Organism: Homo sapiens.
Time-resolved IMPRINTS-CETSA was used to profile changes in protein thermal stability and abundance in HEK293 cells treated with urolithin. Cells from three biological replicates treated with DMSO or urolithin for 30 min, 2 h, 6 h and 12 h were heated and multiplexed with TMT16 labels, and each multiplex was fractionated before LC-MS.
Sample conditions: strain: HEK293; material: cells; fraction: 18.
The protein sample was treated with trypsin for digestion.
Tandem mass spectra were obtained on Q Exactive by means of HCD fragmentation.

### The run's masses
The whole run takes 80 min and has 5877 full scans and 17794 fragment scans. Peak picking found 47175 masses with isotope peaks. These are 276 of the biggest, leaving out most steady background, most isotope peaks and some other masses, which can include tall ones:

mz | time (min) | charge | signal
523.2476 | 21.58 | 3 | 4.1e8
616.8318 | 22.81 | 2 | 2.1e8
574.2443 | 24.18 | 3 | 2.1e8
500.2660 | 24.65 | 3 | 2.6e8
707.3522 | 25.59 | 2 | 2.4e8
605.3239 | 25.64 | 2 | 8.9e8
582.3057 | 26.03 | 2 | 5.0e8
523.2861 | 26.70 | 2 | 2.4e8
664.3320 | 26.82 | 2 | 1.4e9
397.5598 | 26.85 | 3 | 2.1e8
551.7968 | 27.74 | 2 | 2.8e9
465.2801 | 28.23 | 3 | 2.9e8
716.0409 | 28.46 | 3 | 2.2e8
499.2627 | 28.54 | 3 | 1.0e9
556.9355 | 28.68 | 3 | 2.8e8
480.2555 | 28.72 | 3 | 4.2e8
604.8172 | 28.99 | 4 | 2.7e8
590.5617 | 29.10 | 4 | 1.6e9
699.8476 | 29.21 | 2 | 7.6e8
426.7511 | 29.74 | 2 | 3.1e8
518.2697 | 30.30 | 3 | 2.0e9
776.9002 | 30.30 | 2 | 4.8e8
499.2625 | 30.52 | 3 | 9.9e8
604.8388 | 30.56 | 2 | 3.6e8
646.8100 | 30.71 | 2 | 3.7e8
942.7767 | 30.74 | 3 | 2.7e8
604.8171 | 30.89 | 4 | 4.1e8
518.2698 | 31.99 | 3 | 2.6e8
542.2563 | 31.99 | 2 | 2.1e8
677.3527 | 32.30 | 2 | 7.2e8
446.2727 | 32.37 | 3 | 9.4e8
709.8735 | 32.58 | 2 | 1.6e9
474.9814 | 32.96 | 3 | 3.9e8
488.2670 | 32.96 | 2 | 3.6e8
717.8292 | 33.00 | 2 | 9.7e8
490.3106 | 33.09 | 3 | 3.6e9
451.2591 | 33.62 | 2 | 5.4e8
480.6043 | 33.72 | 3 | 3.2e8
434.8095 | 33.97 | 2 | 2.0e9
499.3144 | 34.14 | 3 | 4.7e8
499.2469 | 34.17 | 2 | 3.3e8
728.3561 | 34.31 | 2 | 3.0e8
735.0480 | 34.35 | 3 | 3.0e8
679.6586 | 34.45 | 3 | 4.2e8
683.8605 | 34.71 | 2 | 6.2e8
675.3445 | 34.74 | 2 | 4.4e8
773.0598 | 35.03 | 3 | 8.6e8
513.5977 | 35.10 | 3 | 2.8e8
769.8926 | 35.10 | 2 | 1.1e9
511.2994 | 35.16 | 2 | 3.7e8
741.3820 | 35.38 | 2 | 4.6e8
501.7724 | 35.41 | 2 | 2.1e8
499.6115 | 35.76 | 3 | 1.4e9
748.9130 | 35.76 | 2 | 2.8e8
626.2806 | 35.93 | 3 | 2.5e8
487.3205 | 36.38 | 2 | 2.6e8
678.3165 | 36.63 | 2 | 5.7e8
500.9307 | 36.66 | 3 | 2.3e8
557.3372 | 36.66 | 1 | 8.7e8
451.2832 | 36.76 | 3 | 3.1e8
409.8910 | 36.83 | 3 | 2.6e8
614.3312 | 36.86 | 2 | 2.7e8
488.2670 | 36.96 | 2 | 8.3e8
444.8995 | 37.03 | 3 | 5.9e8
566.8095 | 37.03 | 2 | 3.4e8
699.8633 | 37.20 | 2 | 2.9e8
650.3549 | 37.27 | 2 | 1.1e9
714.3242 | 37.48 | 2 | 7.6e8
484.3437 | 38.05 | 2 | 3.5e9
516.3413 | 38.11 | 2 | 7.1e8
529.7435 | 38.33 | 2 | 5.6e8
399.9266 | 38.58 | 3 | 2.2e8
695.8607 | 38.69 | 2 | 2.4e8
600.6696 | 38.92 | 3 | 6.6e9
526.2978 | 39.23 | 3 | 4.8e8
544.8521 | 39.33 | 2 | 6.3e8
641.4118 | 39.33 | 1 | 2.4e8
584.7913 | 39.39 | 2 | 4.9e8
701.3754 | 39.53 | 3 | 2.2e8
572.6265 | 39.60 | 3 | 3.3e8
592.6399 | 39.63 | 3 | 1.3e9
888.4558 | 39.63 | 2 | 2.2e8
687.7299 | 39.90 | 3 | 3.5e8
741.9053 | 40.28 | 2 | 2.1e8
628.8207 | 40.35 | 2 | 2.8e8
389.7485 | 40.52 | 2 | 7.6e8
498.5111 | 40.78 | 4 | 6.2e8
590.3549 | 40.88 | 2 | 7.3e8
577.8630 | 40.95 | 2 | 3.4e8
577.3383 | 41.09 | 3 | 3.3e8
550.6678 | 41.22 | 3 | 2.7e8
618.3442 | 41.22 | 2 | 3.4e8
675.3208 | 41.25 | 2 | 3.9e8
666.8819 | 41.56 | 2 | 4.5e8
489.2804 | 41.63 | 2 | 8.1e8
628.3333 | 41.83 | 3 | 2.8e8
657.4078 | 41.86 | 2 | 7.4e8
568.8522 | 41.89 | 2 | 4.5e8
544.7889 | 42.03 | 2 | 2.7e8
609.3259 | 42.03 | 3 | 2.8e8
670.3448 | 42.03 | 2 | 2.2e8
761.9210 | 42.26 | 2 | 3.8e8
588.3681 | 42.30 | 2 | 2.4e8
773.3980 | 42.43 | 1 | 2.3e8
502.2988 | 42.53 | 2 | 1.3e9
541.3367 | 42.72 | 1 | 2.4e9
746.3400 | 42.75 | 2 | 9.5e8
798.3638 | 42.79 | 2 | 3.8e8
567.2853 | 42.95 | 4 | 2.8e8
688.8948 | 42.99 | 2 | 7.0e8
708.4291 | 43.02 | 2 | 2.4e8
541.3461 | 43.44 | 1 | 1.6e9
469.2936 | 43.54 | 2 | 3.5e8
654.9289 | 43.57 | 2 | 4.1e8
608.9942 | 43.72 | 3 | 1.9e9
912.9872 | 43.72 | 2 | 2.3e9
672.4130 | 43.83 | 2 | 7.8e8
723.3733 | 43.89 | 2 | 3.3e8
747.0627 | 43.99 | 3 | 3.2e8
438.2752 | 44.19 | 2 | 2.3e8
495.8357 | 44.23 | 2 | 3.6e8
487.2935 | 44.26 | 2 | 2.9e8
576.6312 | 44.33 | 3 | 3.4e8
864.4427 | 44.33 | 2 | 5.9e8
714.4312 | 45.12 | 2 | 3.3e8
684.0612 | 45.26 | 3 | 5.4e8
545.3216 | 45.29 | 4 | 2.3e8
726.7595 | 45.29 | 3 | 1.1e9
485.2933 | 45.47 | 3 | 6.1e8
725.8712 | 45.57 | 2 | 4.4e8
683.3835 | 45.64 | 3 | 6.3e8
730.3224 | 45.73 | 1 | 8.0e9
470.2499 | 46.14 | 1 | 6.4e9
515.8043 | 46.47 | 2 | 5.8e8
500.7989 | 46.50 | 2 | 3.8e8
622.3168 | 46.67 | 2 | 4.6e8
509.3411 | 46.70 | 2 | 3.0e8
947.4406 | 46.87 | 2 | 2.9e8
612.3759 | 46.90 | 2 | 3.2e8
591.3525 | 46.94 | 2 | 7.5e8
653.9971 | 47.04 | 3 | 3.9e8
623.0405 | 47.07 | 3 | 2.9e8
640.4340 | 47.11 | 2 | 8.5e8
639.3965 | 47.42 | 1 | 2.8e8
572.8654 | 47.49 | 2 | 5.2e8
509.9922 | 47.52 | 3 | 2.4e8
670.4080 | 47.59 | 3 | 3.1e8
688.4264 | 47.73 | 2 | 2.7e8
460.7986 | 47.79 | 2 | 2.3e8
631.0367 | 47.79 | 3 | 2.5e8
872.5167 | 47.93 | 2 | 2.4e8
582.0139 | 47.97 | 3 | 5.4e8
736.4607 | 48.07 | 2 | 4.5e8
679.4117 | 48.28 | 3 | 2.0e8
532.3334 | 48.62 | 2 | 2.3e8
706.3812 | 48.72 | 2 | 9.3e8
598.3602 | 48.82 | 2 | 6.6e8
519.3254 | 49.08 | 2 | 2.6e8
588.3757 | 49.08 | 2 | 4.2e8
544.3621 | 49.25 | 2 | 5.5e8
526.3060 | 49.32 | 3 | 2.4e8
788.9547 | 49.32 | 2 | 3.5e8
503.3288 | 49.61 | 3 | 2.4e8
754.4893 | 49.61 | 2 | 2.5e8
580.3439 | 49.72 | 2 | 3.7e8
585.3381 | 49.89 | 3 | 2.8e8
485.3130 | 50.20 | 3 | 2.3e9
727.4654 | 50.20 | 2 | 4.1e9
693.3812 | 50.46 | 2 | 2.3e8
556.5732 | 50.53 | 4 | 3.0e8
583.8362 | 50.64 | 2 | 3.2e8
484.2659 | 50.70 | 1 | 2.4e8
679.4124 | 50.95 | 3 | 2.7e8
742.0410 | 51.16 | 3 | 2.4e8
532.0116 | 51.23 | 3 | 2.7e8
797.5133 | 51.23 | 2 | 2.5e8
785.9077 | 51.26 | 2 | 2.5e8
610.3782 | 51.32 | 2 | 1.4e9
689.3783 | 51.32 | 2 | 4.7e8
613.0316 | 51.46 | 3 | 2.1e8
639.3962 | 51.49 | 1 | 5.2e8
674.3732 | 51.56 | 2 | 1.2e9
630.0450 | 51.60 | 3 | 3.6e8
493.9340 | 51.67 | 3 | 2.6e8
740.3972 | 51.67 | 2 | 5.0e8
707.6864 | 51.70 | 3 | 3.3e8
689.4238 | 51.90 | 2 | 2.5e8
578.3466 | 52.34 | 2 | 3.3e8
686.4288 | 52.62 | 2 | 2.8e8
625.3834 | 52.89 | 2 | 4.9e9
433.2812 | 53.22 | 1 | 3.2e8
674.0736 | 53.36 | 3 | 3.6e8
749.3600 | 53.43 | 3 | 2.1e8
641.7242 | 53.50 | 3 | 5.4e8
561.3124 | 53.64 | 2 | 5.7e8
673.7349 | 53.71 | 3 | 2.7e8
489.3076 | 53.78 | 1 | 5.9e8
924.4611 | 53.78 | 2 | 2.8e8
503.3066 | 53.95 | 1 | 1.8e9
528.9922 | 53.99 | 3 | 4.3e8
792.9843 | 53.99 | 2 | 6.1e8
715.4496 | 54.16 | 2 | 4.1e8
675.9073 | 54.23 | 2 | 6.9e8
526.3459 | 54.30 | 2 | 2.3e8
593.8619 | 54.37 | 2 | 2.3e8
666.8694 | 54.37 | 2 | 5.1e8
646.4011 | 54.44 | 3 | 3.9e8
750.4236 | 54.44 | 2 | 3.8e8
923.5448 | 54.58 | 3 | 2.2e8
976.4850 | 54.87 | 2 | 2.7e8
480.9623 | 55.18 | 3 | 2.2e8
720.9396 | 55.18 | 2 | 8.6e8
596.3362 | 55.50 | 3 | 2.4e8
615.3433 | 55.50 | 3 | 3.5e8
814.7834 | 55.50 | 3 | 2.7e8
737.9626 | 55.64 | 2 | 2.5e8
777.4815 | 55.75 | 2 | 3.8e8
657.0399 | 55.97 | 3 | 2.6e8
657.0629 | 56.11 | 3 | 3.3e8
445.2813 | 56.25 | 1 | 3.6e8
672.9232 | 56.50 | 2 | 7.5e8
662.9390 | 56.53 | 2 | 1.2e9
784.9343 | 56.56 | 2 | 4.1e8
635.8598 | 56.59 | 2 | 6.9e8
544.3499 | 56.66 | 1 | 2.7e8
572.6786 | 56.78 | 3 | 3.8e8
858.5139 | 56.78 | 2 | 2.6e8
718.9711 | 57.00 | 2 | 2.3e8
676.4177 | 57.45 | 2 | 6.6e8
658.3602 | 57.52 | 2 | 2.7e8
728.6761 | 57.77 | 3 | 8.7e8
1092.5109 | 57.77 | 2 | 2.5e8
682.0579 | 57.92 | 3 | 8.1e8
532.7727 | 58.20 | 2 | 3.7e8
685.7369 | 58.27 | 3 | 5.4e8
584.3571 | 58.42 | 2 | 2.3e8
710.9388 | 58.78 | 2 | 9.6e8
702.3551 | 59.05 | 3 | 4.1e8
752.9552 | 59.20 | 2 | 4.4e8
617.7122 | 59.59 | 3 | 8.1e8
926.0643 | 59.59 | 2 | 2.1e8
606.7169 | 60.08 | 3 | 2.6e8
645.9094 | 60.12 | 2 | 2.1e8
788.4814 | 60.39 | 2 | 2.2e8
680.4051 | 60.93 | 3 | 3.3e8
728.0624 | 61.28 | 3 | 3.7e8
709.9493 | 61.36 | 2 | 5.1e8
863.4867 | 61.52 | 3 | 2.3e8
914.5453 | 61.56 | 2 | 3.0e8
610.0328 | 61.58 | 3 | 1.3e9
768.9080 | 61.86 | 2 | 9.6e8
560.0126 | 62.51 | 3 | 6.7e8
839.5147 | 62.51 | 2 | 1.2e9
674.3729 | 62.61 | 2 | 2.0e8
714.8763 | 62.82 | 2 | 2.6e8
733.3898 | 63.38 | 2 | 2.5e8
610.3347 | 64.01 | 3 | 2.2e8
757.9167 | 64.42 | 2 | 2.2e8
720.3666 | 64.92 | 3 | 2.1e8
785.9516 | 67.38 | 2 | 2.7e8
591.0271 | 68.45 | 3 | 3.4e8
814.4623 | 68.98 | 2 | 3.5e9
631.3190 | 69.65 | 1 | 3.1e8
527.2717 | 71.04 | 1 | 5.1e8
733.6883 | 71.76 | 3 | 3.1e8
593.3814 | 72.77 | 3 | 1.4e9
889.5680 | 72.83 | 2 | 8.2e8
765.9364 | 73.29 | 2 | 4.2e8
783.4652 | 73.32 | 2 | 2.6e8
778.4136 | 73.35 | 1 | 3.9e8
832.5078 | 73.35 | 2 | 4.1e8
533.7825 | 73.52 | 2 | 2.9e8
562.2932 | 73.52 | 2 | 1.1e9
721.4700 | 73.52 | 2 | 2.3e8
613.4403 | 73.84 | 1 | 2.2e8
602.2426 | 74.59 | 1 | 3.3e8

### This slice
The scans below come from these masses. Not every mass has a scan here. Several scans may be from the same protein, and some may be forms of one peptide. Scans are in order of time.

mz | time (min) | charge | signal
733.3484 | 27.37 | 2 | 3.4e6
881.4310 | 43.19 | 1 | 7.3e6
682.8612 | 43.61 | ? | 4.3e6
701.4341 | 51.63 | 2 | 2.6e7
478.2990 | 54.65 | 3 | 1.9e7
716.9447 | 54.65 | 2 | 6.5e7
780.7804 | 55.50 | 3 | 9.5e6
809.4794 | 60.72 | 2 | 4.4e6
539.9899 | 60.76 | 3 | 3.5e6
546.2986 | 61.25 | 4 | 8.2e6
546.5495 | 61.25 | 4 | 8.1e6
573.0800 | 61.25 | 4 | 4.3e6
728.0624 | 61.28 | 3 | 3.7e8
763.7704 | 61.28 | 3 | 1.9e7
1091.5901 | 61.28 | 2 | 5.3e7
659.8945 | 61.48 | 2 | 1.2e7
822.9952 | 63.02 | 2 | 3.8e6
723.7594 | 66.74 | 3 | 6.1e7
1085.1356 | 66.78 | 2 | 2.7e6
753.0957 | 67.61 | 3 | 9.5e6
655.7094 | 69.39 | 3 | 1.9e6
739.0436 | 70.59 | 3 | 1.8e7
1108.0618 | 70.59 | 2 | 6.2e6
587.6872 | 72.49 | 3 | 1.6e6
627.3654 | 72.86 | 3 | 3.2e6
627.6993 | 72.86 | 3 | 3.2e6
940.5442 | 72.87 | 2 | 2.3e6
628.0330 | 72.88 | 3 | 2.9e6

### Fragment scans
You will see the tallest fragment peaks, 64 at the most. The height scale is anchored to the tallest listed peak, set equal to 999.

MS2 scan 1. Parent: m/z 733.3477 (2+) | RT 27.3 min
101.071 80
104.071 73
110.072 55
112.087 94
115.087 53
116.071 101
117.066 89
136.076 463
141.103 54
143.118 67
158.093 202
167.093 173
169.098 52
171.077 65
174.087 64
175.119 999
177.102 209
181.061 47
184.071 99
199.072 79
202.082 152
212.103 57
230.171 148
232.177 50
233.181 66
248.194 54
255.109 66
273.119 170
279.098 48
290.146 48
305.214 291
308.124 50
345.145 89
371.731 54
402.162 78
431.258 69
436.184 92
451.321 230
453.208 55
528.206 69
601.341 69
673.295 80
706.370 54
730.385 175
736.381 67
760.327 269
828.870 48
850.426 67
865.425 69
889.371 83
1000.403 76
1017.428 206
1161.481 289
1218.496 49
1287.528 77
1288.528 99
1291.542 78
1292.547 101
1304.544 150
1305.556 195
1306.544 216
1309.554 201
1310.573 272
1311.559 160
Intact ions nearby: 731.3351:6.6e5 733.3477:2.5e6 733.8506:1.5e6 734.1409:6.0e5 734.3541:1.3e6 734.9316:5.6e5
Fragment assignments: none made
Top hit: unidentified

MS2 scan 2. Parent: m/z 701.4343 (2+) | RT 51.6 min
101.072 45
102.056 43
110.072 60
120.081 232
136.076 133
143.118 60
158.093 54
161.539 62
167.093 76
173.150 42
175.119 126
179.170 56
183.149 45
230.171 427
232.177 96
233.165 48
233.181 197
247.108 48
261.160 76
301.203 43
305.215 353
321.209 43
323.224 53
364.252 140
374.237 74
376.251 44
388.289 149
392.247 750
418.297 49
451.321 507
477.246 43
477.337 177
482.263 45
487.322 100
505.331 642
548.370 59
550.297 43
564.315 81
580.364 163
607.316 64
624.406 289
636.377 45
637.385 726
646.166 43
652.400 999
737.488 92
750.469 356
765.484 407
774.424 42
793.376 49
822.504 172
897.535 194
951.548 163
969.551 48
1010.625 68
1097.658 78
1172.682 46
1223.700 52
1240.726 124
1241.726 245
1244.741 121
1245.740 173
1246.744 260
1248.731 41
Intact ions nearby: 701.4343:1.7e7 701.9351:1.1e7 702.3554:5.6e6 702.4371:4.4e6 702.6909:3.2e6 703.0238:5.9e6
Fragment assignments:
y1	451.32
y2	580.36
y3	637.39
y4	750.47
y5	897.54
y6	1010.63
b1	392.25
b2	505.33
b3	652.40
b4	765.48
b5	822.50
b6	951.55
b2-H2O	487.32
a1	364.25
a2	477.34
a3	624.41
a4	737.49
internal LF-CO	233.17
internal LF	261.16
immonium E	102.06
immonium F	120.08
whole tag	305.22
Top hit: [TMTpro]-SLFIGEK[TMTpro] (confidence 99%)

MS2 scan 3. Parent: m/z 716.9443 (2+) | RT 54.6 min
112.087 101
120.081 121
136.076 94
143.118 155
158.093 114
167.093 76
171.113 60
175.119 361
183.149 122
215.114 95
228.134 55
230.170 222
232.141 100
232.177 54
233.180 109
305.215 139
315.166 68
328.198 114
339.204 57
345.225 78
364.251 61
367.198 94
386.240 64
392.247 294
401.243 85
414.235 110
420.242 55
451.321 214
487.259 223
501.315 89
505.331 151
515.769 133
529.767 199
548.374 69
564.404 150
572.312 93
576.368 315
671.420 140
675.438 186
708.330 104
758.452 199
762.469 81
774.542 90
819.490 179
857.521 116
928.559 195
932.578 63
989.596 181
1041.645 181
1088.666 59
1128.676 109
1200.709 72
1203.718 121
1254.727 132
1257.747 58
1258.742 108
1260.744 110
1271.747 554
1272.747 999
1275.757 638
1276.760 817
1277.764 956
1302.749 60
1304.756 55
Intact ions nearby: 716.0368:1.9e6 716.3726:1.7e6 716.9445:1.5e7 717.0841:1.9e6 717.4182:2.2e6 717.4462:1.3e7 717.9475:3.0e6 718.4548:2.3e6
Fragment assignments:
y1	175.12
y2	232.14
y3	345.23
y5	501.32
y7	671.42
y8	758.45
y9	857.52
y10	928.56
y11	1041.65
b1	392.25
b2	505.33
b3	576.37
b4	675.44
b5	762.47
b6	819.49
b7	932.58
b8	989.60
b9	1088.67
y1-NH3	158.09
y2-NH3	215.11
y3-NH3	328.20
a1	364.25
a3	548.37
internal GLG	228.13
internal AVSG	315.17
immonium R-NH3	112.09
whole tag	305.22
Top hit: [TMTpro]-SLAVSGLGVIGR (confidence 99%)

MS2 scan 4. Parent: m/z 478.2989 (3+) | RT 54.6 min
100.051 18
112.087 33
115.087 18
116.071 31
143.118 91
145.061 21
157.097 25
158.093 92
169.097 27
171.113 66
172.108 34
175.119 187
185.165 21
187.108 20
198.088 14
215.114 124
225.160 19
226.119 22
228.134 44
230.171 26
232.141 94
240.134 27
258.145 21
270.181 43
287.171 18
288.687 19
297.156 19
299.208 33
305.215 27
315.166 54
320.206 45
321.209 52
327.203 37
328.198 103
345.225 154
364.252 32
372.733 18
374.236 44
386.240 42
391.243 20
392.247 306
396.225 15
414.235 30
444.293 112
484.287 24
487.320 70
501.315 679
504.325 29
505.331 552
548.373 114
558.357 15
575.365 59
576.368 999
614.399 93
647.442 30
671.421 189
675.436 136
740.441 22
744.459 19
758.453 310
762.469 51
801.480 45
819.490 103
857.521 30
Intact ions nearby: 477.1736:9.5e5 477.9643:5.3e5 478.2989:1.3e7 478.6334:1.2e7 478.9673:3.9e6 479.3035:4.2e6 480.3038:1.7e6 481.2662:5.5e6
The same neutral mass as scan 3, in a different charge state and at about the same time. The peaks in common include that scan's b6, y1, y2, y3, y5, y7, y8 and y9.
Fragment assignments:
y1	175.12
y2	232.14
y3	345.23
y4	444.29
y5	501.32
y6	614.40
y7	671.42
y8	758.45
y9	857.52
b1	392.25
b2	505.33
b3	576.37
b4	675.44
b5	762.47
b6	819.49
y1-NH3	158.09
y2-NH3	215.11
y3-NH3	328.20
y5-NH3	484.29
y8-H2O	740.44
b2-H2O	487.32
b3-H2O	558.36
b5-H2O	744.46
b6-H2O	801.48
a1	364.25
a3	548.37
a4	647.44
internal AV-CO	143.12
internal SG	145.06
internal GV	157.10
internal VS-H2O	169.10
internal AV	171.11
internal VS	187.11
internal GLG	228.13
internal AVS-H2O	240.13
internal AVS	258.15
internal LGV	270.18
internal AVSG	315.17
internal GLGV	327.20
immonium R-NH3	112.09
whole tag	305.22
Top hit: [TMTpro]-SLAVSGLGVIGR (confidence 99%)

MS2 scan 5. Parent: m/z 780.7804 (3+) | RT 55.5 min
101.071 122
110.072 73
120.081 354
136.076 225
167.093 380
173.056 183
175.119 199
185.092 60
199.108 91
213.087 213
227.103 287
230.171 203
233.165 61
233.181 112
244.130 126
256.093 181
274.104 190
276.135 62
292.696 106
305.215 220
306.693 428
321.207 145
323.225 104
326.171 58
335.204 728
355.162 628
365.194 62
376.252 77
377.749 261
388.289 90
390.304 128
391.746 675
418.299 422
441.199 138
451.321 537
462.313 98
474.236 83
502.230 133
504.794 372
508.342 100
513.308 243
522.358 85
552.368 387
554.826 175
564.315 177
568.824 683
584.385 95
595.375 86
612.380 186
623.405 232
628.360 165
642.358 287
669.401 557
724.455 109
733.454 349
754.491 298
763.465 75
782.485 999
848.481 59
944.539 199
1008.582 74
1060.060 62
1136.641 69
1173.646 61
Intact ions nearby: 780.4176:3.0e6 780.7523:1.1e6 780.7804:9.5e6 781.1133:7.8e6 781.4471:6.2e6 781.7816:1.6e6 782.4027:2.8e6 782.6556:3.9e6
Fragment assignments:
y1	451.32
y2	552.37
y3	623.41
y4	724.46
y6	944.54
b1	418.30
b2	612.38
b2 2+	306.69
b3	669.40
b3 2+	335.20
b4	782.49
b4 2+	391.75
b6	1008.58
b6 2+	504.79
b7	1136.64
b7 2+	568.82
b8 2+	642.36
y5-H2O	763.47
a1	390.30
a2	584.39
a4	754.49
internal PE-CO	199.11
internal PE	227.10
internal QF	276.14
internal PEQ	355.16
internal H[Carbamidomethyl]GL	365.19
internal PEQF	502.23
immonium Q	101.07
immonium H	110.07
immonium F	120.08
immonium Y	136.08
whole tag	305.22
Top hit: [TMTpro]-LH[Carbamidomethyl]GLPEQFLYGTATK[TMTpro] (confidence 90%)

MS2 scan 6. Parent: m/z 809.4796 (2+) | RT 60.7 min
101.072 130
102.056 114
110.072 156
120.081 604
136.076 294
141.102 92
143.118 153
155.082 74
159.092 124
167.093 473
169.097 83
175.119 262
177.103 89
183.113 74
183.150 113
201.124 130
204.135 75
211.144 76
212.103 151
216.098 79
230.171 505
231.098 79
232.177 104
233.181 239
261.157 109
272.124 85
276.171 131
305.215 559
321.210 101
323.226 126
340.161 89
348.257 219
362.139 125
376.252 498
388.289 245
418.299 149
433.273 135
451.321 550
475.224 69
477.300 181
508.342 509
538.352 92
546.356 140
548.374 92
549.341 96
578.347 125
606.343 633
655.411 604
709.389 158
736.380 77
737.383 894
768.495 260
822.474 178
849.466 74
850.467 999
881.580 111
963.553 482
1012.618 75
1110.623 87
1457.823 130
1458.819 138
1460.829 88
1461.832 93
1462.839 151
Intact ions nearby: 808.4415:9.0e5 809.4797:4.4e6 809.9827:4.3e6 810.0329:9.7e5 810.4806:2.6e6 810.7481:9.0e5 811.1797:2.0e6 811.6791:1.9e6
Fragment assignments:
y1	451.32
y2	508.34
y3	655.41
y4	768.50
y5	881.58
y6	1012.62
b1	376.25
b2	477.30
b3	606.34
b4	737.38
b5	850.47
b6	963.55
b7	1110.62
a1	348.26
a3	578.35
a4	709.39
a5	822.47
internal TE	231.10
internal TEM	362.14
internal TEML	475.22
immonium E	102.06
immonium F	120.08
whole tag	305.22
Top hit: [TMTpro]-ATEMLIFGK[TMTpro] (confidence 99%)

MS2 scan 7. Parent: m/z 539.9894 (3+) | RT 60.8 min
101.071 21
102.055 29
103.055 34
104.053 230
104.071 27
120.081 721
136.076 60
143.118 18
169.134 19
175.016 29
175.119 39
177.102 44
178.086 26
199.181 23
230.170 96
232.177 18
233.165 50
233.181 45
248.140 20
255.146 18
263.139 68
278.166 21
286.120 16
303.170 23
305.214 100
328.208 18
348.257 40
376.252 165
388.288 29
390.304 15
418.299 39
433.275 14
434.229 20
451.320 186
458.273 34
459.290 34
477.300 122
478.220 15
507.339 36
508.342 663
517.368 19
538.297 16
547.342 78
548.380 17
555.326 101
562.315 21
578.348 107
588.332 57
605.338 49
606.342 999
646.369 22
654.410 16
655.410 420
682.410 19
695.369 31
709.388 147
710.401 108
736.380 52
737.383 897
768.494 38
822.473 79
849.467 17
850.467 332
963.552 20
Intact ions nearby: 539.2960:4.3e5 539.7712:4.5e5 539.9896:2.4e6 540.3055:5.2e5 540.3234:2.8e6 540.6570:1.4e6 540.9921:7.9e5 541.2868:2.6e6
Same neutral mass as scan 6, at another charge and at about the same time. Shared peaks include scan 6's b3, b4, b5, b6, y1, y2, y3 and y4.
Fragment assignments:
y1	451.32
y2	508.34
y3	655.41
y3 2+	328.21
y4	768.49
b1	376.25
b2	477.30
b3	606.34
b4	737.38
b5	850.47
b6	963.55
b2-H2O	459.29
b3-H2O	588.33
a1	348.26
a3	578.35
a4	709.39
a5	822.47
immonium E	102.06
immonium M	104.05
immonium F	120.08
whole tag	305.21
Top hit: [TMTpro]-ATEMLIFGK[TMTpro] (confidence 99%)

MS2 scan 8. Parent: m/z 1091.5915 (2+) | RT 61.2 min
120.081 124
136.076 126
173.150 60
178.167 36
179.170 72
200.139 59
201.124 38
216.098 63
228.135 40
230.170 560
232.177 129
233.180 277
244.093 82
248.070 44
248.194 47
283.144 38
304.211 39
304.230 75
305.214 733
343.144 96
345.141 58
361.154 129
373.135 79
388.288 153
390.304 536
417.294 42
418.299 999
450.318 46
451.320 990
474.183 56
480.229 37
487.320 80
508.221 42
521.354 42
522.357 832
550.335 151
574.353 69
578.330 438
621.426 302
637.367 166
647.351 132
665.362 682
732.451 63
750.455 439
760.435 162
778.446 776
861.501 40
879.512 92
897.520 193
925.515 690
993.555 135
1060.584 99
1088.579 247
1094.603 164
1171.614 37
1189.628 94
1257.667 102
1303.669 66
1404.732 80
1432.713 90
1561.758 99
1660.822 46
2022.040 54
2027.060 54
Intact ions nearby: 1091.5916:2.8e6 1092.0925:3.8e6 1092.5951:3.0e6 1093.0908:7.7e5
Fragment assignments:
y1	451.32
y2	522.36
y3	621.43
y5	879.51
y6	993.56
y7	1094.60
y8	1257.67
y9	1404.73
b1	418.30
b2	578.33
b3	665.36
b4	778.45
b5	925.52
b6	1088.58
b7	1189.63
b8	1303.67
b9	1432.71
b10	1561.76
b11	1660.82
y5-H2O	861.50
b3-H2O	647.35
b4-H2O	760.44
b7-H2O	1171.61
a1	390.30
a2	550.34
a3	637.37
a4	750.46
a5	897.52
a6	1060.58
internal SL	201.12
internal TN	216.10
internal NE	244.09
internal C[Carbamidomethyl]S	248.07
internal C[Carbamidomethyl]SL-H2O	343.14
internal TNE	345.14
internal C[Carbamidomethyl]SL	361.15
internal NEE	373.14
internal TNEE	474.18
internal C[Carbamidomethyl]SLF	508.22
immonium F	120.08
immonium Y	136.08
whole tag	305.21
Top hit: [TMTpro]-LC[Carbamidomethyl]SLFYTNEEVAK[TMTpro] (confidence 99%)

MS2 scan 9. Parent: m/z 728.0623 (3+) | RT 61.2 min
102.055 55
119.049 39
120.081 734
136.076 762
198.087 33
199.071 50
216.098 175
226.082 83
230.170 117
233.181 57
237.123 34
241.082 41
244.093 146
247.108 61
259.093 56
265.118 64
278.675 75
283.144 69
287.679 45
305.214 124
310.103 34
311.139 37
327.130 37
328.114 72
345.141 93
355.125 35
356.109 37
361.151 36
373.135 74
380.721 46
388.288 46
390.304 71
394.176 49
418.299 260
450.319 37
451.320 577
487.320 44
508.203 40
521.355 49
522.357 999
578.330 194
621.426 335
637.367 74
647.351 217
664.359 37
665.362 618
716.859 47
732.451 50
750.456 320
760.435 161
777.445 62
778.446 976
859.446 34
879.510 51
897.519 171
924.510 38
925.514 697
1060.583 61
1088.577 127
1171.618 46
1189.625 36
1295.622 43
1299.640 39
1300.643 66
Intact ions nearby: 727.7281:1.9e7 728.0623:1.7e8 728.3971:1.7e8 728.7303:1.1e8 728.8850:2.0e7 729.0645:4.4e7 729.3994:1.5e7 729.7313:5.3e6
The same neutral mass as scan 8, in a different charge state and at about the same time. Recurring here: that scan's b4, b5, b6, b7, y1, y2, y3 and y5.
Fragment assignments:
y1	451.32
y2	522.36
y3	621.43
y5	879.51
b1	418.30
b2	578.33
b3	665.36
b4	778.45
b5	925.51
b6	1088.58
b7	1189.63
y4-H2O	732.45
b3-H2O	647.35
b4-H2O	760.44
b7-H2O	1171.62
a1	390.30
a3	637.37
a4	750.46
a5	897.52
a6	1060.58
internal TN-H2O	198.09
internal TN	216.10
internal NE-H2O	226.08
internal YT-CO	237.12
internal EE-H2O	241.08
internal NE	244.09
internal YT-H2O	247.11
internal EE	259.09
internal YT	265.12
internal FY-CO	283.14
internal FY	311.14
internal TNE-H2O	327.13
internal TNE	345.14
internal NEE-H2O	355.13
internal C[Carbamidomethyl]SL	361.15
internal NEE	373.14
internal YTNE	508.20
immonium E	102.06
immonium F	120.08
immonium Y	136.08
whole tag	305.21
Top hit: [TMTpro]-LC[Carbamidomethyl]SLFYTNEEVAK[TMTpro] (confidence 99%)

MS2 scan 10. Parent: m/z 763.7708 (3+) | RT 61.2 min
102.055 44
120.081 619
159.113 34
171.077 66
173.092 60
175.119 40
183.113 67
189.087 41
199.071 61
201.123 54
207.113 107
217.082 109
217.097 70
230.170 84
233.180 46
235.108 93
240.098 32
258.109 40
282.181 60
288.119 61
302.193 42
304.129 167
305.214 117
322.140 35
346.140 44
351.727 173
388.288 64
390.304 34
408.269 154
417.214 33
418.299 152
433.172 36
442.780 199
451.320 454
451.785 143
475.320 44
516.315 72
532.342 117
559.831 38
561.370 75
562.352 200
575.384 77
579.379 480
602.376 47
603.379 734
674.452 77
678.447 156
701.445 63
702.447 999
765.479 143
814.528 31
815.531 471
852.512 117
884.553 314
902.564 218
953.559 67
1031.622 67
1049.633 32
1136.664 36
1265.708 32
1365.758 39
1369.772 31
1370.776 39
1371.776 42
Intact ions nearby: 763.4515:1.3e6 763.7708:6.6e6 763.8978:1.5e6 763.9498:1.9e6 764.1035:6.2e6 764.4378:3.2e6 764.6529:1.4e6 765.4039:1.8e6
Fragment assignments:
y1	451.32
y2	579.38
y3	678.45
y4	765.48
y5	852.51
y6	953.56
b1	418.30
b2	475.32
b3	532.34
b4	603.38
b5	702.45
b6	815.53
b7	902.56
b8	1049.63
b9	1136.66
b10	1265.71
y2-H2O	561.37
y2-NH3	562.35
b7-H2O	884.55
b8-H2O	1031.62
a1	390.30
a4	575.38
a5	674.45
internal TS-H2O	171.08
internal AT	173.09
internal LS-H2O	183.11
internal TS	189.09
internal SE-H2O	199.07
internal LS	201.12
internal SF-CO	207.11
internal SE	217.08
internal SF-H2O	217.10
internal SF	235.11
internal SEA	288.12
internal SFS-H2O	304.13
internal SFS	322.14
immonium E	102.06
immonium F	120.08
whole tag	305.21
Top hit: [TMTpro]-LGGAVLSFSEATSSVQK[TMTpro] (confidence 99%)

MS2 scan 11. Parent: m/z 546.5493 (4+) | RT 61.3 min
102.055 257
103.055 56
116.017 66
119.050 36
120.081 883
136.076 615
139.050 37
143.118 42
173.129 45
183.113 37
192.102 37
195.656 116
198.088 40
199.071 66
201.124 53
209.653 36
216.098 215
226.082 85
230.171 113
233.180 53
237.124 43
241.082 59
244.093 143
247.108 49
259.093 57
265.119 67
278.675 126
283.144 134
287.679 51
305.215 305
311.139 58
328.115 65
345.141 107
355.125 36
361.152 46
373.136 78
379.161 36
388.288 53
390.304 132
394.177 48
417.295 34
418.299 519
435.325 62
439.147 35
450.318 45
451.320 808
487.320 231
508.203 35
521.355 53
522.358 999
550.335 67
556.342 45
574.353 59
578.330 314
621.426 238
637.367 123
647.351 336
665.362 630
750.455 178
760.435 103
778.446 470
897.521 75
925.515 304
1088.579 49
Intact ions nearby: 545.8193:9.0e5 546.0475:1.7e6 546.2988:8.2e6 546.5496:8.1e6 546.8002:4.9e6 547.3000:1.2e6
Fragment assignments:
y1	451.32
y2	522.36
y3	621.43
b1	418.30
b2	578.33
b3	665.36
b4	778.45
b5	925.52
b6	1088.58
b3-H2O	647.35
b4-H2O	760.44
a1	390.30
a2	550.34
a3	637.37
a4	750.46
a5	897.52
internal SL-CO	173.13
internal SL-H2O	183.11
internal TN-H2O	198.09
internal SL	201.12
internal TN	216.10
internal NE-H2O	226.08
internal YT-CO	237.12
internal EE-H2O	241.08
internal NE	244.09
internal YT-H2O	247.11
internal EE	259.09
internal YT	265.12
internal FY-CO	283.14
internal FY	311.14
internal TNE	345.14
internal NEE-H2O	355.13
internal C[Carbamidomethyl]SL	361.15
internal NEE	373.14
internal YTN	379.16
internal YTNE	508.20
immonium E	102.06
immonium F	120.08
immonium Y	136.08
whole tag	305.22
Top hit: [TMTpro]-LC[Carbamidomethyl]SLFYTNEEVAK[TMTpro] picked at isotope +1 (confidence 99%)

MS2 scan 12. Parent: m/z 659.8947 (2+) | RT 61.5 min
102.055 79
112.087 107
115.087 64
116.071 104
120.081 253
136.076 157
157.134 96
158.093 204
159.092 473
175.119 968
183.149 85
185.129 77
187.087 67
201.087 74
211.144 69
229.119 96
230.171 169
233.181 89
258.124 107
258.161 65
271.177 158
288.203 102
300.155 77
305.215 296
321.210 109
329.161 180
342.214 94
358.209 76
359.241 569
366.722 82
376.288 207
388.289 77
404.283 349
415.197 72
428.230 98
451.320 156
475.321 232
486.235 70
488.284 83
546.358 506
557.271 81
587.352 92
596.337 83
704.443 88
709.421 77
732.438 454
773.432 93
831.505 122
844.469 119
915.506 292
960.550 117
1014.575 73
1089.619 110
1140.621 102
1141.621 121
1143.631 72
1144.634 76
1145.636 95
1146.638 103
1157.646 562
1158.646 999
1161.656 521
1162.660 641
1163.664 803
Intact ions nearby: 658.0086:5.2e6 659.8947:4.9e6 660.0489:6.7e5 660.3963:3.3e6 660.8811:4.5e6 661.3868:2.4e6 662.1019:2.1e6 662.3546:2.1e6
Fragment assignments:
y1	175.12
y2	288.20
y3	359.24
y4	488.28
y5	587.35
y6	773.43
y7	844.47
y8	915.51
b1	404.28
b2	475.32
b3	546.36
b4	732.44
b5	831.51
b6	960.55
y1-NH3	158.09
y2-NH3	271.18
y3-NH3	342.21
a1	376.29
a4	704.44
internal AL-CO	157.13
internal AL	185.13
internal EA	201.09
internal VE	229.12
internal AW	258.12
internal VEA	300.16
internal AAW	329.16
internal WVE	415.20
internal AAWV	428.23
internal AWVE	486.24
immonium E	102.06
immonium R-NH3	112.09
immonium W	159.09
whole tag	305.22
Top hit: [TMTpro]-VAAWVEALR (confidence 99%)

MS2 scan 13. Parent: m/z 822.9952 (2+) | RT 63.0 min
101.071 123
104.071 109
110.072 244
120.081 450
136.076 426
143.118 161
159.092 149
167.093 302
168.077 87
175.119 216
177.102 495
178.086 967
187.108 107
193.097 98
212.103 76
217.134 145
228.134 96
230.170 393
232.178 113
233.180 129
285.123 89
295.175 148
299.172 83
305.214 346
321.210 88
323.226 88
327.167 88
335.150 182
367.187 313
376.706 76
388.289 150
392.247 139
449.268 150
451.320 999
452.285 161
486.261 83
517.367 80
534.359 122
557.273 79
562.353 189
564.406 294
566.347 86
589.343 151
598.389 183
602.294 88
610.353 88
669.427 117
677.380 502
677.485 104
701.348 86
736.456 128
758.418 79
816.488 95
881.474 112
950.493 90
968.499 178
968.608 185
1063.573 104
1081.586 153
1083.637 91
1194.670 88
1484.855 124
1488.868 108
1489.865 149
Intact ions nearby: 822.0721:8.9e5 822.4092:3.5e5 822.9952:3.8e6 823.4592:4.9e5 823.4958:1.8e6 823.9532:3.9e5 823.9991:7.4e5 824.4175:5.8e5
Fragment assignments:
y1	451.32
y2	564.41
y3	677.49
y6	968.61
y7	1083.64
b1	392.25
b2	449.27
b3	562.35
b4	677.38
b6	881.47
b7	968.50
b8	1081.59
b9	1194.67
b7-H2O	950.49
b8-H2O	1063.57
a3	534.36
immonium F	120.08
whole tag	305.21
Top hit: [TMTpro]-SGIDFGSLLK[TMTpro] (confidence 99%)

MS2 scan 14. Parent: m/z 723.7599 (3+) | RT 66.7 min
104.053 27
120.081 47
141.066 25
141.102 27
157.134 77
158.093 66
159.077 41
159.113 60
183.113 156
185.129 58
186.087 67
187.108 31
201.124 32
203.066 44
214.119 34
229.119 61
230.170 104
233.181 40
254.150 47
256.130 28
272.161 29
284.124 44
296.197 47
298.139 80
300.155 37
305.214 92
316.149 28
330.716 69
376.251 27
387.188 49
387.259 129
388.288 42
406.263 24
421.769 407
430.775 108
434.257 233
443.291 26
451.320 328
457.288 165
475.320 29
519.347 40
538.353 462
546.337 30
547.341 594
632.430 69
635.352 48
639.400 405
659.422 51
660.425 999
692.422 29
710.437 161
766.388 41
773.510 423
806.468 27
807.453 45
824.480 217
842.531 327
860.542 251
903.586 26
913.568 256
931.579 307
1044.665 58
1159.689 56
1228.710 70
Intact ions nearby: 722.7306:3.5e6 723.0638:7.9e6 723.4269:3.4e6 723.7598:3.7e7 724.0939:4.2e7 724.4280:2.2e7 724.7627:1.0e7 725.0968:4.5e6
Fragment assignments:
y1	451.32
y2	538.35
y3	639.40
y4	710.44
y5	824.48
b1	434.26
b2	547.34
b3	660.43
b4	773.51
b5	860.54
b6	931.58
b7	1044.67
b8	1159.69
y4-H2O	692.42
y5-H2O	806.47
y5-NH3	807.45
b5-H2O	842.53
b6-H2O	913.57
b9-H2O	1228.71
a1	406.26
a2	519.35
a3	632.43
a6	903.59
internal SA-H2O	141.07
internal AI-CO	157.13
internal NA-CO	158.09
internal SA	159.08
internal SV-CO	159.11
internal LS-H2O	183.11
internal AI	185.13
internal NA	186.09
internal SV	187.11
internal LS	201.12
internal DS	203.07
internal VN	214.12
internal ID	229.12
internal LSA-H2O	254.15
internal LSA	272.16
internal IDS-H2O	298.14
internal AID	300.16
internal IDS	316.15
internal SAID	387.19
whole tag	305.21
Top hit: [TMTpro]-ELLLSAIDSVNATSK[TMTpro] (confidence 99%)

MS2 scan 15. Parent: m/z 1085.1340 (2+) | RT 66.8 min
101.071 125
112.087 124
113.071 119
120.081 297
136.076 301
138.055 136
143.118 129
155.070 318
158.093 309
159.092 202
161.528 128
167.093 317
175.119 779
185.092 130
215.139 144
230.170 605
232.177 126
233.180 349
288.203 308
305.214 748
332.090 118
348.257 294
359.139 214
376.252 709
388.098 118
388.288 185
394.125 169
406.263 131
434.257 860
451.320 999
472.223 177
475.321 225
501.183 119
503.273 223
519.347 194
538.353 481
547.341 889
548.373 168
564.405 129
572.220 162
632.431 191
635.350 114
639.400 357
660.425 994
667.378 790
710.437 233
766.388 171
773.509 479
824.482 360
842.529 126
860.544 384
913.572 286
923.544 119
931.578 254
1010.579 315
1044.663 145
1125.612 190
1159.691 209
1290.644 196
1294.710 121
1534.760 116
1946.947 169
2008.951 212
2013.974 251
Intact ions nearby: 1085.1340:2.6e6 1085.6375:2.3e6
The same neutral mass as scan 14, at another charge and at about the same time. The peaks in common include scan 14's b6, b7, b8, y1, y2, y3, y4 and y5.
Fragment assignments:
y1	451.32
y2	538.35
y3	639.40
y4	710.44
y5	824.48
y6	923.54
y7	1010.58
y8	1125.61
b1	434.26
b2	547.34
b3	660.43
b4	773.51
b5	860.54
b6	931.58
b7	1044.66
b8	1159.69
b5-H2O	842.53
b6-H2O	913.57
a1	406.26
a2	519.35
a3	632.43
whole tag	305.21
Top hit: [TMTpro]-ELLLSAIDSVNATSK[TMTpro] (confidence 99%)

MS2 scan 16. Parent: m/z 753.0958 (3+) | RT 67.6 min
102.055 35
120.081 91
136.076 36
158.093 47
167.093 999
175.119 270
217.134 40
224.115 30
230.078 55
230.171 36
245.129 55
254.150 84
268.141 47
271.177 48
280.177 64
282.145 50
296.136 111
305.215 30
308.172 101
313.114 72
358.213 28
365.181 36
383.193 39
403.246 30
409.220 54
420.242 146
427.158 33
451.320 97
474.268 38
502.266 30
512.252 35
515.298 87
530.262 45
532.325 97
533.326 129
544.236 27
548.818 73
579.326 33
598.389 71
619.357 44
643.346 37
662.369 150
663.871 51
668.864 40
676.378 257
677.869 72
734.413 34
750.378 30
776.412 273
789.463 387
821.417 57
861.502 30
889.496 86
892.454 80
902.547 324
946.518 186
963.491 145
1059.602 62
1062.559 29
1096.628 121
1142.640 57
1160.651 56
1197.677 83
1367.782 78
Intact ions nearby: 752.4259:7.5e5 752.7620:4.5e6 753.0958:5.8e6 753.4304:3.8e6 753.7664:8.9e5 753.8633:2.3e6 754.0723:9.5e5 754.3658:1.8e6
Fragment assignments: none made
Top hit: not identified

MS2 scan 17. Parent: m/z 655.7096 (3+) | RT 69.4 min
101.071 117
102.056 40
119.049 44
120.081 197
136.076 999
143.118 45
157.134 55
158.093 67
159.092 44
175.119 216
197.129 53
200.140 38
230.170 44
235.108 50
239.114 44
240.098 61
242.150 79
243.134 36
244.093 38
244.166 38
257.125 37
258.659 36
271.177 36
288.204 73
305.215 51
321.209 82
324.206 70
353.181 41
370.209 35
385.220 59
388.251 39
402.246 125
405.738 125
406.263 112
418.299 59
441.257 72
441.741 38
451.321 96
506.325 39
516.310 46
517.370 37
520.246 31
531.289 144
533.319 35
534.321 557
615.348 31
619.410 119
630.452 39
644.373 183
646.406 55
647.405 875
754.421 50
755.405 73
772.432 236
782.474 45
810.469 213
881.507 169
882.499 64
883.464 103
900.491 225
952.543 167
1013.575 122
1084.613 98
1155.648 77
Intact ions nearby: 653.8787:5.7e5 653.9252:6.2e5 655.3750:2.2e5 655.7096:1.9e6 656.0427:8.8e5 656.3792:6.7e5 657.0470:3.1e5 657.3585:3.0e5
Fragment assignments:
y1	175.12
y2	288.20
y3	402.25
y4	531.29
y5	644.37
y6	772.43
y7	900.49
y8	1013.58
y9	1084.61
y10	1155.65
b1	406.26
b2	534.32
b3	647.41
b4	810.47
b5	881.51
b6	952.54
y1-NH3	158.09
y2-NH3	271.18
y3-NH3	385.22
y6-H2O	754.42
y6-NH3	755.41
y7-NH3	883.46
y7-H2O 2+	441.74
b2-H2O	516.31
a2	506.33
a3	619.41
a4	782.47
internal YA	235.11
internal QL	242.15
internal IE	243.13
internal EN	244.09
internal QQ	257.13
internal LQQ	370.21
immonium Q	101.07
immonium E	102.06
immonium Y	136.08
whole tag	305.22
Top hit: [TMTpro]-TQLYAALQQIENLR (confidence 99%)

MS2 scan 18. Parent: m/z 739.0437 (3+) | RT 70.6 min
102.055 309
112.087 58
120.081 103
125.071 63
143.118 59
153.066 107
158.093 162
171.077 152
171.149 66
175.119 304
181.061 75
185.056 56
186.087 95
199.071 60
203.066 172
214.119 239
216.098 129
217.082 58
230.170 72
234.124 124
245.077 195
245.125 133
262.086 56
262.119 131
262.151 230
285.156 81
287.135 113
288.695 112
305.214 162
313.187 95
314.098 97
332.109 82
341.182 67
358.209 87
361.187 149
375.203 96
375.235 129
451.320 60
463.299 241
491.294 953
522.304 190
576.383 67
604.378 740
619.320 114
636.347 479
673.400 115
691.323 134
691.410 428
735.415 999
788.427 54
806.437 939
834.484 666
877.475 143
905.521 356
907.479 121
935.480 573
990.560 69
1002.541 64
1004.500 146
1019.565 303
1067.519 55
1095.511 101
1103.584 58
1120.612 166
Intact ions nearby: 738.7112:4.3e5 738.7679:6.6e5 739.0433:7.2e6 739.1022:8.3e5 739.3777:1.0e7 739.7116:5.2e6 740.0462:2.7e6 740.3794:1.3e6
Fragment assignments:
y1	175.12
y2	262.15
y3	375.24
y4	522.30
y5	636.35
y6	735.42
y7	834.48
y8	905.52
y9	1019.57
y10	1120.61
b1	491.29
b2	604.38
b3	691.41
b4	806.44
b5	935.48
b6	1095.51
y1-NH3	158.09
y2-NH3	245.13
y3-NH3	358.21
y5-NH3	619.32
y9-NH3	1002.54
y10-NH3	1103.58
b3-H2O	673.40
b4-H2O	788.43
a1	463.30
a2	576.38
a5	907.48
a6	1067.52
internal SD-H2O	185.06
internal NA	186.09
internal SD	203.07
internal VN	214.12
internal TN	216.10
internal DE-CO	217.08
internal NF-CO	234.12
internal DE	245.08
internal C[Carbamidomethyl]T	262.09
internal NF	262.12
internal NAV	285.16
internal TNA	287.14
internal VVN	313.19
internal SDE-H2O	314.10
internal SDE	332.11
internal VNF	361.19
internal NFL	375.20
immonium E	102.06
immonium R-NH3	112.09
immonium F	120.08
whole tag	305.21
Top hit: [TMTpro]-WLSDEC[Carbamidomethyl]TNAVVNFLSR (confidence 99%)

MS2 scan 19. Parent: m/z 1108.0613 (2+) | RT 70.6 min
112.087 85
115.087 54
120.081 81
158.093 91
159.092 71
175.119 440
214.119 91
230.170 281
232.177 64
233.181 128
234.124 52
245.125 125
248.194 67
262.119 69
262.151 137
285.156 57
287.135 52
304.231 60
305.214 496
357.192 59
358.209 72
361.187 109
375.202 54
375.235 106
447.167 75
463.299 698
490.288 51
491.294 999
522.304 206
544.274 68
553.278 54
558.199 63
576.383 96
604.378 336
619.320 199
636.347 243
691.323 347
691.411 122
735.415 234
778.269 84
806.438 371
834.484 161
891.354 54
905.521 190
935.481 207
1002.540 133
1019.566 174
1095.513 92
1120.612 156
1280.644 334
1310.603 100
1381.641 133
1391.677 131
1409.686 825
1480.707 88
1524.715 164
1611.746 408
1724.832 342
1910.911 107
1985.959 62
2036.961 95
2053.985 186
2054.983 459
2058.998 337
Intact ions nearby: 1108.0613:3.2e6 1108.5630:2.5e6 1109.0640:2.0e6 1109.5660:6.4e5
The same neutral mass as scan 18, at another charge and at about the same time. Recurring here: that scan's y3, y4, y5, y6, y7, y8, y9 and y10.
Fragment assignments:
y1	175.12
y2	262.15
y3	375.24
y4	522.30
y5	636.35
y6	735.42
y7	834.48
y8	905.52
y9	1019.57
y10	1120.61
y11	1280.64
y12	1409.69
y13	1524.72
y14	1611.75
y15	1724.83
b1	491.29
b2	604.38
b3	691.41
b4	806.44
b5	935.48
b6	1095.51
b8	1310.60
b9	1381.64
b10	1480.71
y1-NH3	158.09
y2-NH3	245.13
y3-NH3	358.21
y5-NH3	619.32
y9-NH3	1002.54
y12-H2O	1391.68
a1	463.30
a2	576.38
internal VN	214.12
internal NF-CO	234.12
internal NF	262.12
internal NAV	285.16
internal TNA	287.14
internal VNF	361.19
internal NFL	375.20
internal C[Carbamidomethyl]TNA	447.17
immonium R-NH3	112.09
immonium F	120.08
immonium W	159.09
whole tag	305.21
Top hit: [TMTpro]-WLSDEC[Carbamidomethyl]TNAVVNFLSR (confidence 99%)

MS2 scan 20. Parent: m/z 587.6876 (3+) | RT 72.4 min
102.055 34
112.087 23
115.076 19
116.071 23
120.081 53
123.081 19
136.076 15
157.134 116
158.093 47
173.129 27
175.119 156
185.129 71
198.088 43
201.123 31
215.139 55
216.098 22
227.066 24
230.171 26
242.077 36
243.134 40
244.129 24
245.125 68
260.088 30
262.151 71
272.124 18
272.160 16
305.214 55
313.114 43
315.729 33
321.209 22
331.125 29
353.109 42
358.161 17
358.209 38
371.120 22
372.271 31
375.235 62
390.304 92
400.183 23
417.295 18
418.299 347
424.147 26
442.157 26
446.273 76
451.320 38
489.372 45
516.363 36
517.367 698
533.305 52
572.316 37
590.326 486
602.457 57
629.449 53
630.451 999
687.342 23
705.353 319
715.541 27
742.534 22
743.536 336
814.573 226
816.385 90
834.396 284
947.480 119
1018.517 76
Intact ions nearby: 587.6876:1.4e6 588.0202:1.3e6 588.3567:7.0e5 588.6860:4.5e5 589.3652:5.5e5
Fragment assignments:
y1	175.12
y2	262.15
y3	375.24
y4	446.27
y5	533.31
y6	590.33
y7	705.35
y8	834.40
y9	947.48
y10	1018.52
b1	418.30
b2	517.37
b3	630.45
b4	743.54
b5	814.57
y1-NH3	158.09
y2-NH3	245.13
y3-NH3	358.21
y6-H2O	572.32
y7-H2O	687.34
y8-H2O	816.39
a1	390.30
a2	489.37
a3	602.46
a4	715.54
internal LA-CO	157.13
internal LS-CO	173.13
internal LA	185.13
internal GSA-H2O	198.09
internal LS	201.12
internal LE-CO	215.14
internal GSA	216.10
internal DGS-H2O	242.08
internal LE	243.13
internal DGS	260.09
internal SAL	272.16
internal DGSA	331.13
internal LED	358.16
immonium E	102.06
immonium R-NH3	112.09
whole tag	305.21
Top hit: [TMTpro]-LVLLALEDGSALSR (confidence 99%)

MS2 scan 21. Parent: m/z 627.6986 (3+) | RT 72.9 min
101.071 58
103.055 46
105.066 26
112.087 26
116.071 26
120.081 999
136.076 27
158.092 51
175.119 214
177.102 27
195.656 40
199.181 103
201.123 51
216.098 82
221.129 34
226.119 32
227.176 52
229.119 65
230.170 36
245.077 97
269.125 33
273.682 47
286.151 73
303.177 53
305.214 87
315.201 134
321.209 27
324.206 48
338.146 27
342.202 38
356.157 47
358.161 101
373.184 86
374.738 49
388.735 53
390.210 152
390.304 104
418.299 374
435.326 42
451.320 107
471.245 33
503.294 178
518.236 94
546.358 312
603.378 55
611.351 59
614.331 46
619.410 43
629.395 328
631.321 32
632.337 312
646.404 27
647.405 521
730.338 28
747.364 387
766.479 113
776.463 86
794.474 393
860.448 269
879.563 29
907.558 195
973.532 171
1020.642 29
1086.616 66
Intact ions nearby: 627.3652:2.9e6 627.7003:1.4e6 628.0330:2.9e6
Fragment assignments:
y1	175.12
y2	303.18
y3	390.21
y4	503.29
y5	632.34
y6	747.36
y7	860.45
y8	973.53
y9	1086.62
b1	418.30
b2	546.36
b3	647.41
b4	794.47
b5	907.56
b6	1020.64
y1-NH3	158.09
y2-NH3	286.15
y3-NH3	373.18
y5-H2O	614.33
y6-NH3	730.34
b3-H2O	629.40
b4-H2O	776.46
a1	390.30
a3	619.41
a4	766.48
a5	879.56
internal LL-CO	199.18
internal IS	201.12
internal SQ	216.10
internal LL	227.18
internal LD	229.12
internal DE	245.08
internal LLD	342.20
internal LDE	358.16
internal LLDE	471.25
immonium Q	101.07
immonium R-NH3	112.09
immonium F	120.08
whole tag	305.21
Top hit: [TMTpro]-IQTFLLLDEISQR picked at isotope +1 (confidence 99%)

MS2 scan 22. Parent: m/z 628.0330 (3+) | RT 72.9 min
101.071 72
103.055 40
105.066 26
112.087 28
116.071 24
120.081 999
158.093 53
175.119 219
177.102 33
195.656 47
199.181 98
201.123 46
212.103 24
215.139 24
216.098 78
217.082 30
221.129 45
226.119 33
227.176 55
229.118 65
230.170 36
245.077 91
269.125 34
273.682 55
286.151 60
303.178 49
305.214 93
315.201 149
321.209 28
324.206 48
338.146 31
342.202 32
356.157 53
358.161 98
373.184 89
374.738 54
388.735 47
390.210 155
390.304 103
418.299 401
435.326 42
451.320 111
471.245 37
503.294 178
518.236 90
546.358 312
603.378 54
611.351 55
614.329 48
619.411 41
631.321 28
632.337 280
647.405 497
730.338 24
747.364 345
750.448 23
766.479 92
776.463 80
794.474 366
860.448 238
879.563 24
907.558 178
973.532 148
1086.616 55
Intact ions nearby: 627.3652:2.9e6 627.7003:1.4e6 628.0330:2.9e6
Fragment assignments:
y1	175.12
y2	303.18
y3	390.21
y4	503.29
y5	632.34
y6	747.36
y7	860.45
y8	973.53
y9	1086.62
b1	418.30
b2	546.36
b3	647.41
b4	794.47
b5	907.56
y1-NH3	158.09
y2-NH3	286.15
y3-NH3	373.18
y5-H2O	614.33
y6-NH3	730.34
b4-H2O	776.46
a1	390.30
a3	619.41
a4	766.48
a5	879.56
internal LL-CO	199.18
internal IS	201.12
internal SQ	216.10
internal DE-CO	217.08
internal LL	227.18
internal LD	229.12
internal DE	245.08
internal LLD	342.20
internal LDE	358.16
internal LLDE	471.25
immonium Q	101.07
immonium R-NH3	112.09
immonium F	120.08
whole tag	305.21
Top hit: [TMTpro]-IQTFLLLDEISQR picked at isotope +2 (confidence 99%)

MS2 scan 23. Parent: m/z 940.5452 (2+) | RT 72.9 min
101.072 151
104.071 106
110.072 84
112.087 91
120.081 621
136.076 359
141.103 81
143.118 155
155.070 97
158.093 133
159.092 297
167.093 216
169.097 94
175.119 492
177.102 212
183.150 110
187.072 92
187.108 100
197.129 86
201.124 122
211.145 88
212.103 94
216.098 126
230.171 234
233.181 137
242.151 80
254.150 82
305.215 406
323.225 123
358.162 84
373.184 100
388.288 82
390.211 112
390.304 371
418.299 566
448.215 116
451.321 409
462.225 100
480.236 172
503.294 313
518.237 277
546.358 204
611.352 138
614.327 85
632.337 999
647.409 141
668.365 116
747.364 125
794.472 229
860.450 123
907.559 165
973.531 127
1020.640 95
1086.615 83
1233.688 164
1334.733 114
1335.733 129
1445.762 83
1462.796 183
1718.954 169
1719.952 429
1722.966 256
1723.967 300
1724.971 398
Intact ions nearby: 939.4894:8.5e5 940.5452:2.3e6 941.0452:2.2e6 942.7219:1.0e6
Fragment assignments:
y1	175.12
y3	390.21
y4	503.29
y5	632.34
y6	747.36
y7	860.45
y8	973.53
y9	1086.62
y10	1233.69
y11	1334.73
y12	1462.80
b1	418.30
b2	546.36
b3	647.41
b4	794.47
b5	907.56
b6	1020.64
y1-NH3	158.09
y3-NH3	373.18
y5-H2O	614.33
y12-NH3	1445.76
a1	390.30
internal IS	201.12
internal SQ	216.10
internal LDE	358.16
immonium Q	101.07
immonium R-NH3	112.09
immonium F	120.08
whole tag	305.22
y11 M+1	1335.73
Top hit: [TMTpro]-IQTFLLLDEISQR (confidence 99%)

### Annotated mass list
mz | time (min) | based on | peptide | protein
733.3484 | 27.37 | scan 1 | not assigned | -
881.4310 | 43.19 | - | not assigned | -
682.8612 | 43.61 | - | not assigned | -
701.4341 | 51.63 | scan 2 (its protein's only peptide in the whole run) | [TMTpro]-SLFIGEK[TMTpro] | RBM34 (rests on one peptide)
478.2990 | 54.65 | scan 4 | [TMTpro]-SLAVSGLGVIGR | TOP2B
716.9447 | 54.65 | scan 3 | [TMTpro]-SLAVSGLGVIGR | TOP2B
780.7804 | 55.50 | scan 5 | [TMTpro]-LH[Carbamidomethyl]GLPEQFLYGTATK[TMTpro] | TOP2B
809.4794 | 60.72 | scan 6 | [TMTpro]-ATEMLIFGK[TMTpro] | ECI2
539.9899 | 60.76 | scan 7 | [TMTpro]-ATEMLIFGK[TMTpro] | ECI2
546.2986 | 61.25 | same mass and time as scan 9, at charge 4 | [TMTpro]-LC[Carbamidomethyl]SLFYTNEEVAK[TMTpro] | MATR3
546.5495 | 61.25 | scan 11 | [TMTpro]-LC[Carbamidomethyl]SLFYTNEEVAK[TMTpro] picked at isotope +1 | MATR3
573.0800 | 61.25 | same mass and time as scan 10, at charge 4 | [TMTpro]-LGGAVLSFSEATSSVQK[TMTpro] | CAD
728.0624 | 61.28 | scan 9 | [TMTpro]-LC[Carbamidomethyl]SLFYTNEEVAK[TMTpro] | MATR3
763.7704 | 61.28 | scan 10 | [TMTpro]-LGGAVLSFSEATSSVQK[TMTpro] | CAD
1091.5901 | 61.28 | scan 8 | [TMTpro]-LC[Carbamidomethyl]SLFYTNEEVAK[TMTpro] | MATR3
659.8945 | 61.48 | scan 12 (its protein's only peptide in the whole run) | [TMTpro]-VAAWVEALR | CDKN2AIP (rests on one peptide)
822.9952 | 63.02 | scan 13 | [TMTpro]-SGIDFGSLLK[TMTpro] | ABCC4
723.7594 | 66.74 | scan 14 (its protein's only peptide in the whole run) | [TMTpro]-ELLLSAIDSVNATSK[TMTpro] | NOP2 (rests on one peptide)
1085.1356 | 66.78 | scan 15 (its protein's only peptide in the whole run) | [TMTpro]-ELLLSAIDSVNATSK[TMTpro] | NOP2 (rests on one peptide)
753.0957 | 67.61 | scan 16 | not assigned | -
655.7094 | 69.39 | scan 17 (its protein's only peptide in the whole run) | [TMTpro]-TQLYAALQQIENLR | CEP128 (rests on one peptide)
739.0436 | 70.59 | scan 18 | [TMTpro]-WLSDEC[Carbamidomethyl]TNAVVNFLSR | ECI2
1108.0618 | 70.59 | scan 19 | [TMTpro]-WLSDEC[Carbamidomethyl]TNAVVNFLSR | ECI2
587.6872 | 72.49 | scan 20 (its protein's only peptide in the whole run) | [TMTpro]-LVLLALEDGSALSR | RC3H1 (or a close relative) (rests on one peptide)
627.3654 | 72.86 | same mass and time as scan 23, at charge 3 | [TMTpro]-IQTFLLLDEISQR | ABCC4
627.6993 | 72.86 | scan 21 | [TMTpro]-IQTFLLLDEISQR picked at isotope +1 | ABCC4
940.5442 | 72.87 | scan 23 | [TMTpro]-IQTFLLLDEISQR | ABCC4
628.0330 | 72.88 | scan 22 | [TMTpro]-IQTFLLLDEISQR picked at isotope +2 | ABCC4

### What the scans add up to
- Scans 3, 4 and 5: 2 peptides of DNA topoisomerase 2-beta (TOP2B, Q02880). These scans cover residues 488-499 and 698-712 of its 1626 residues.
- Scans 6, 7, 18 and 19: 2 peptides of Enoyl-CoA delta isomerase 2 (ECI2, O75521). These scans cover residues 296-304 and 375-390 of its 394 residues.
- Scans 13, 21, 22 and 23: 2 peptides of ATP-binding cassette sub-family C member 4 (ABCC4, O15439). These scans cover residues 386-398 and 623-632 of its 1325 residues.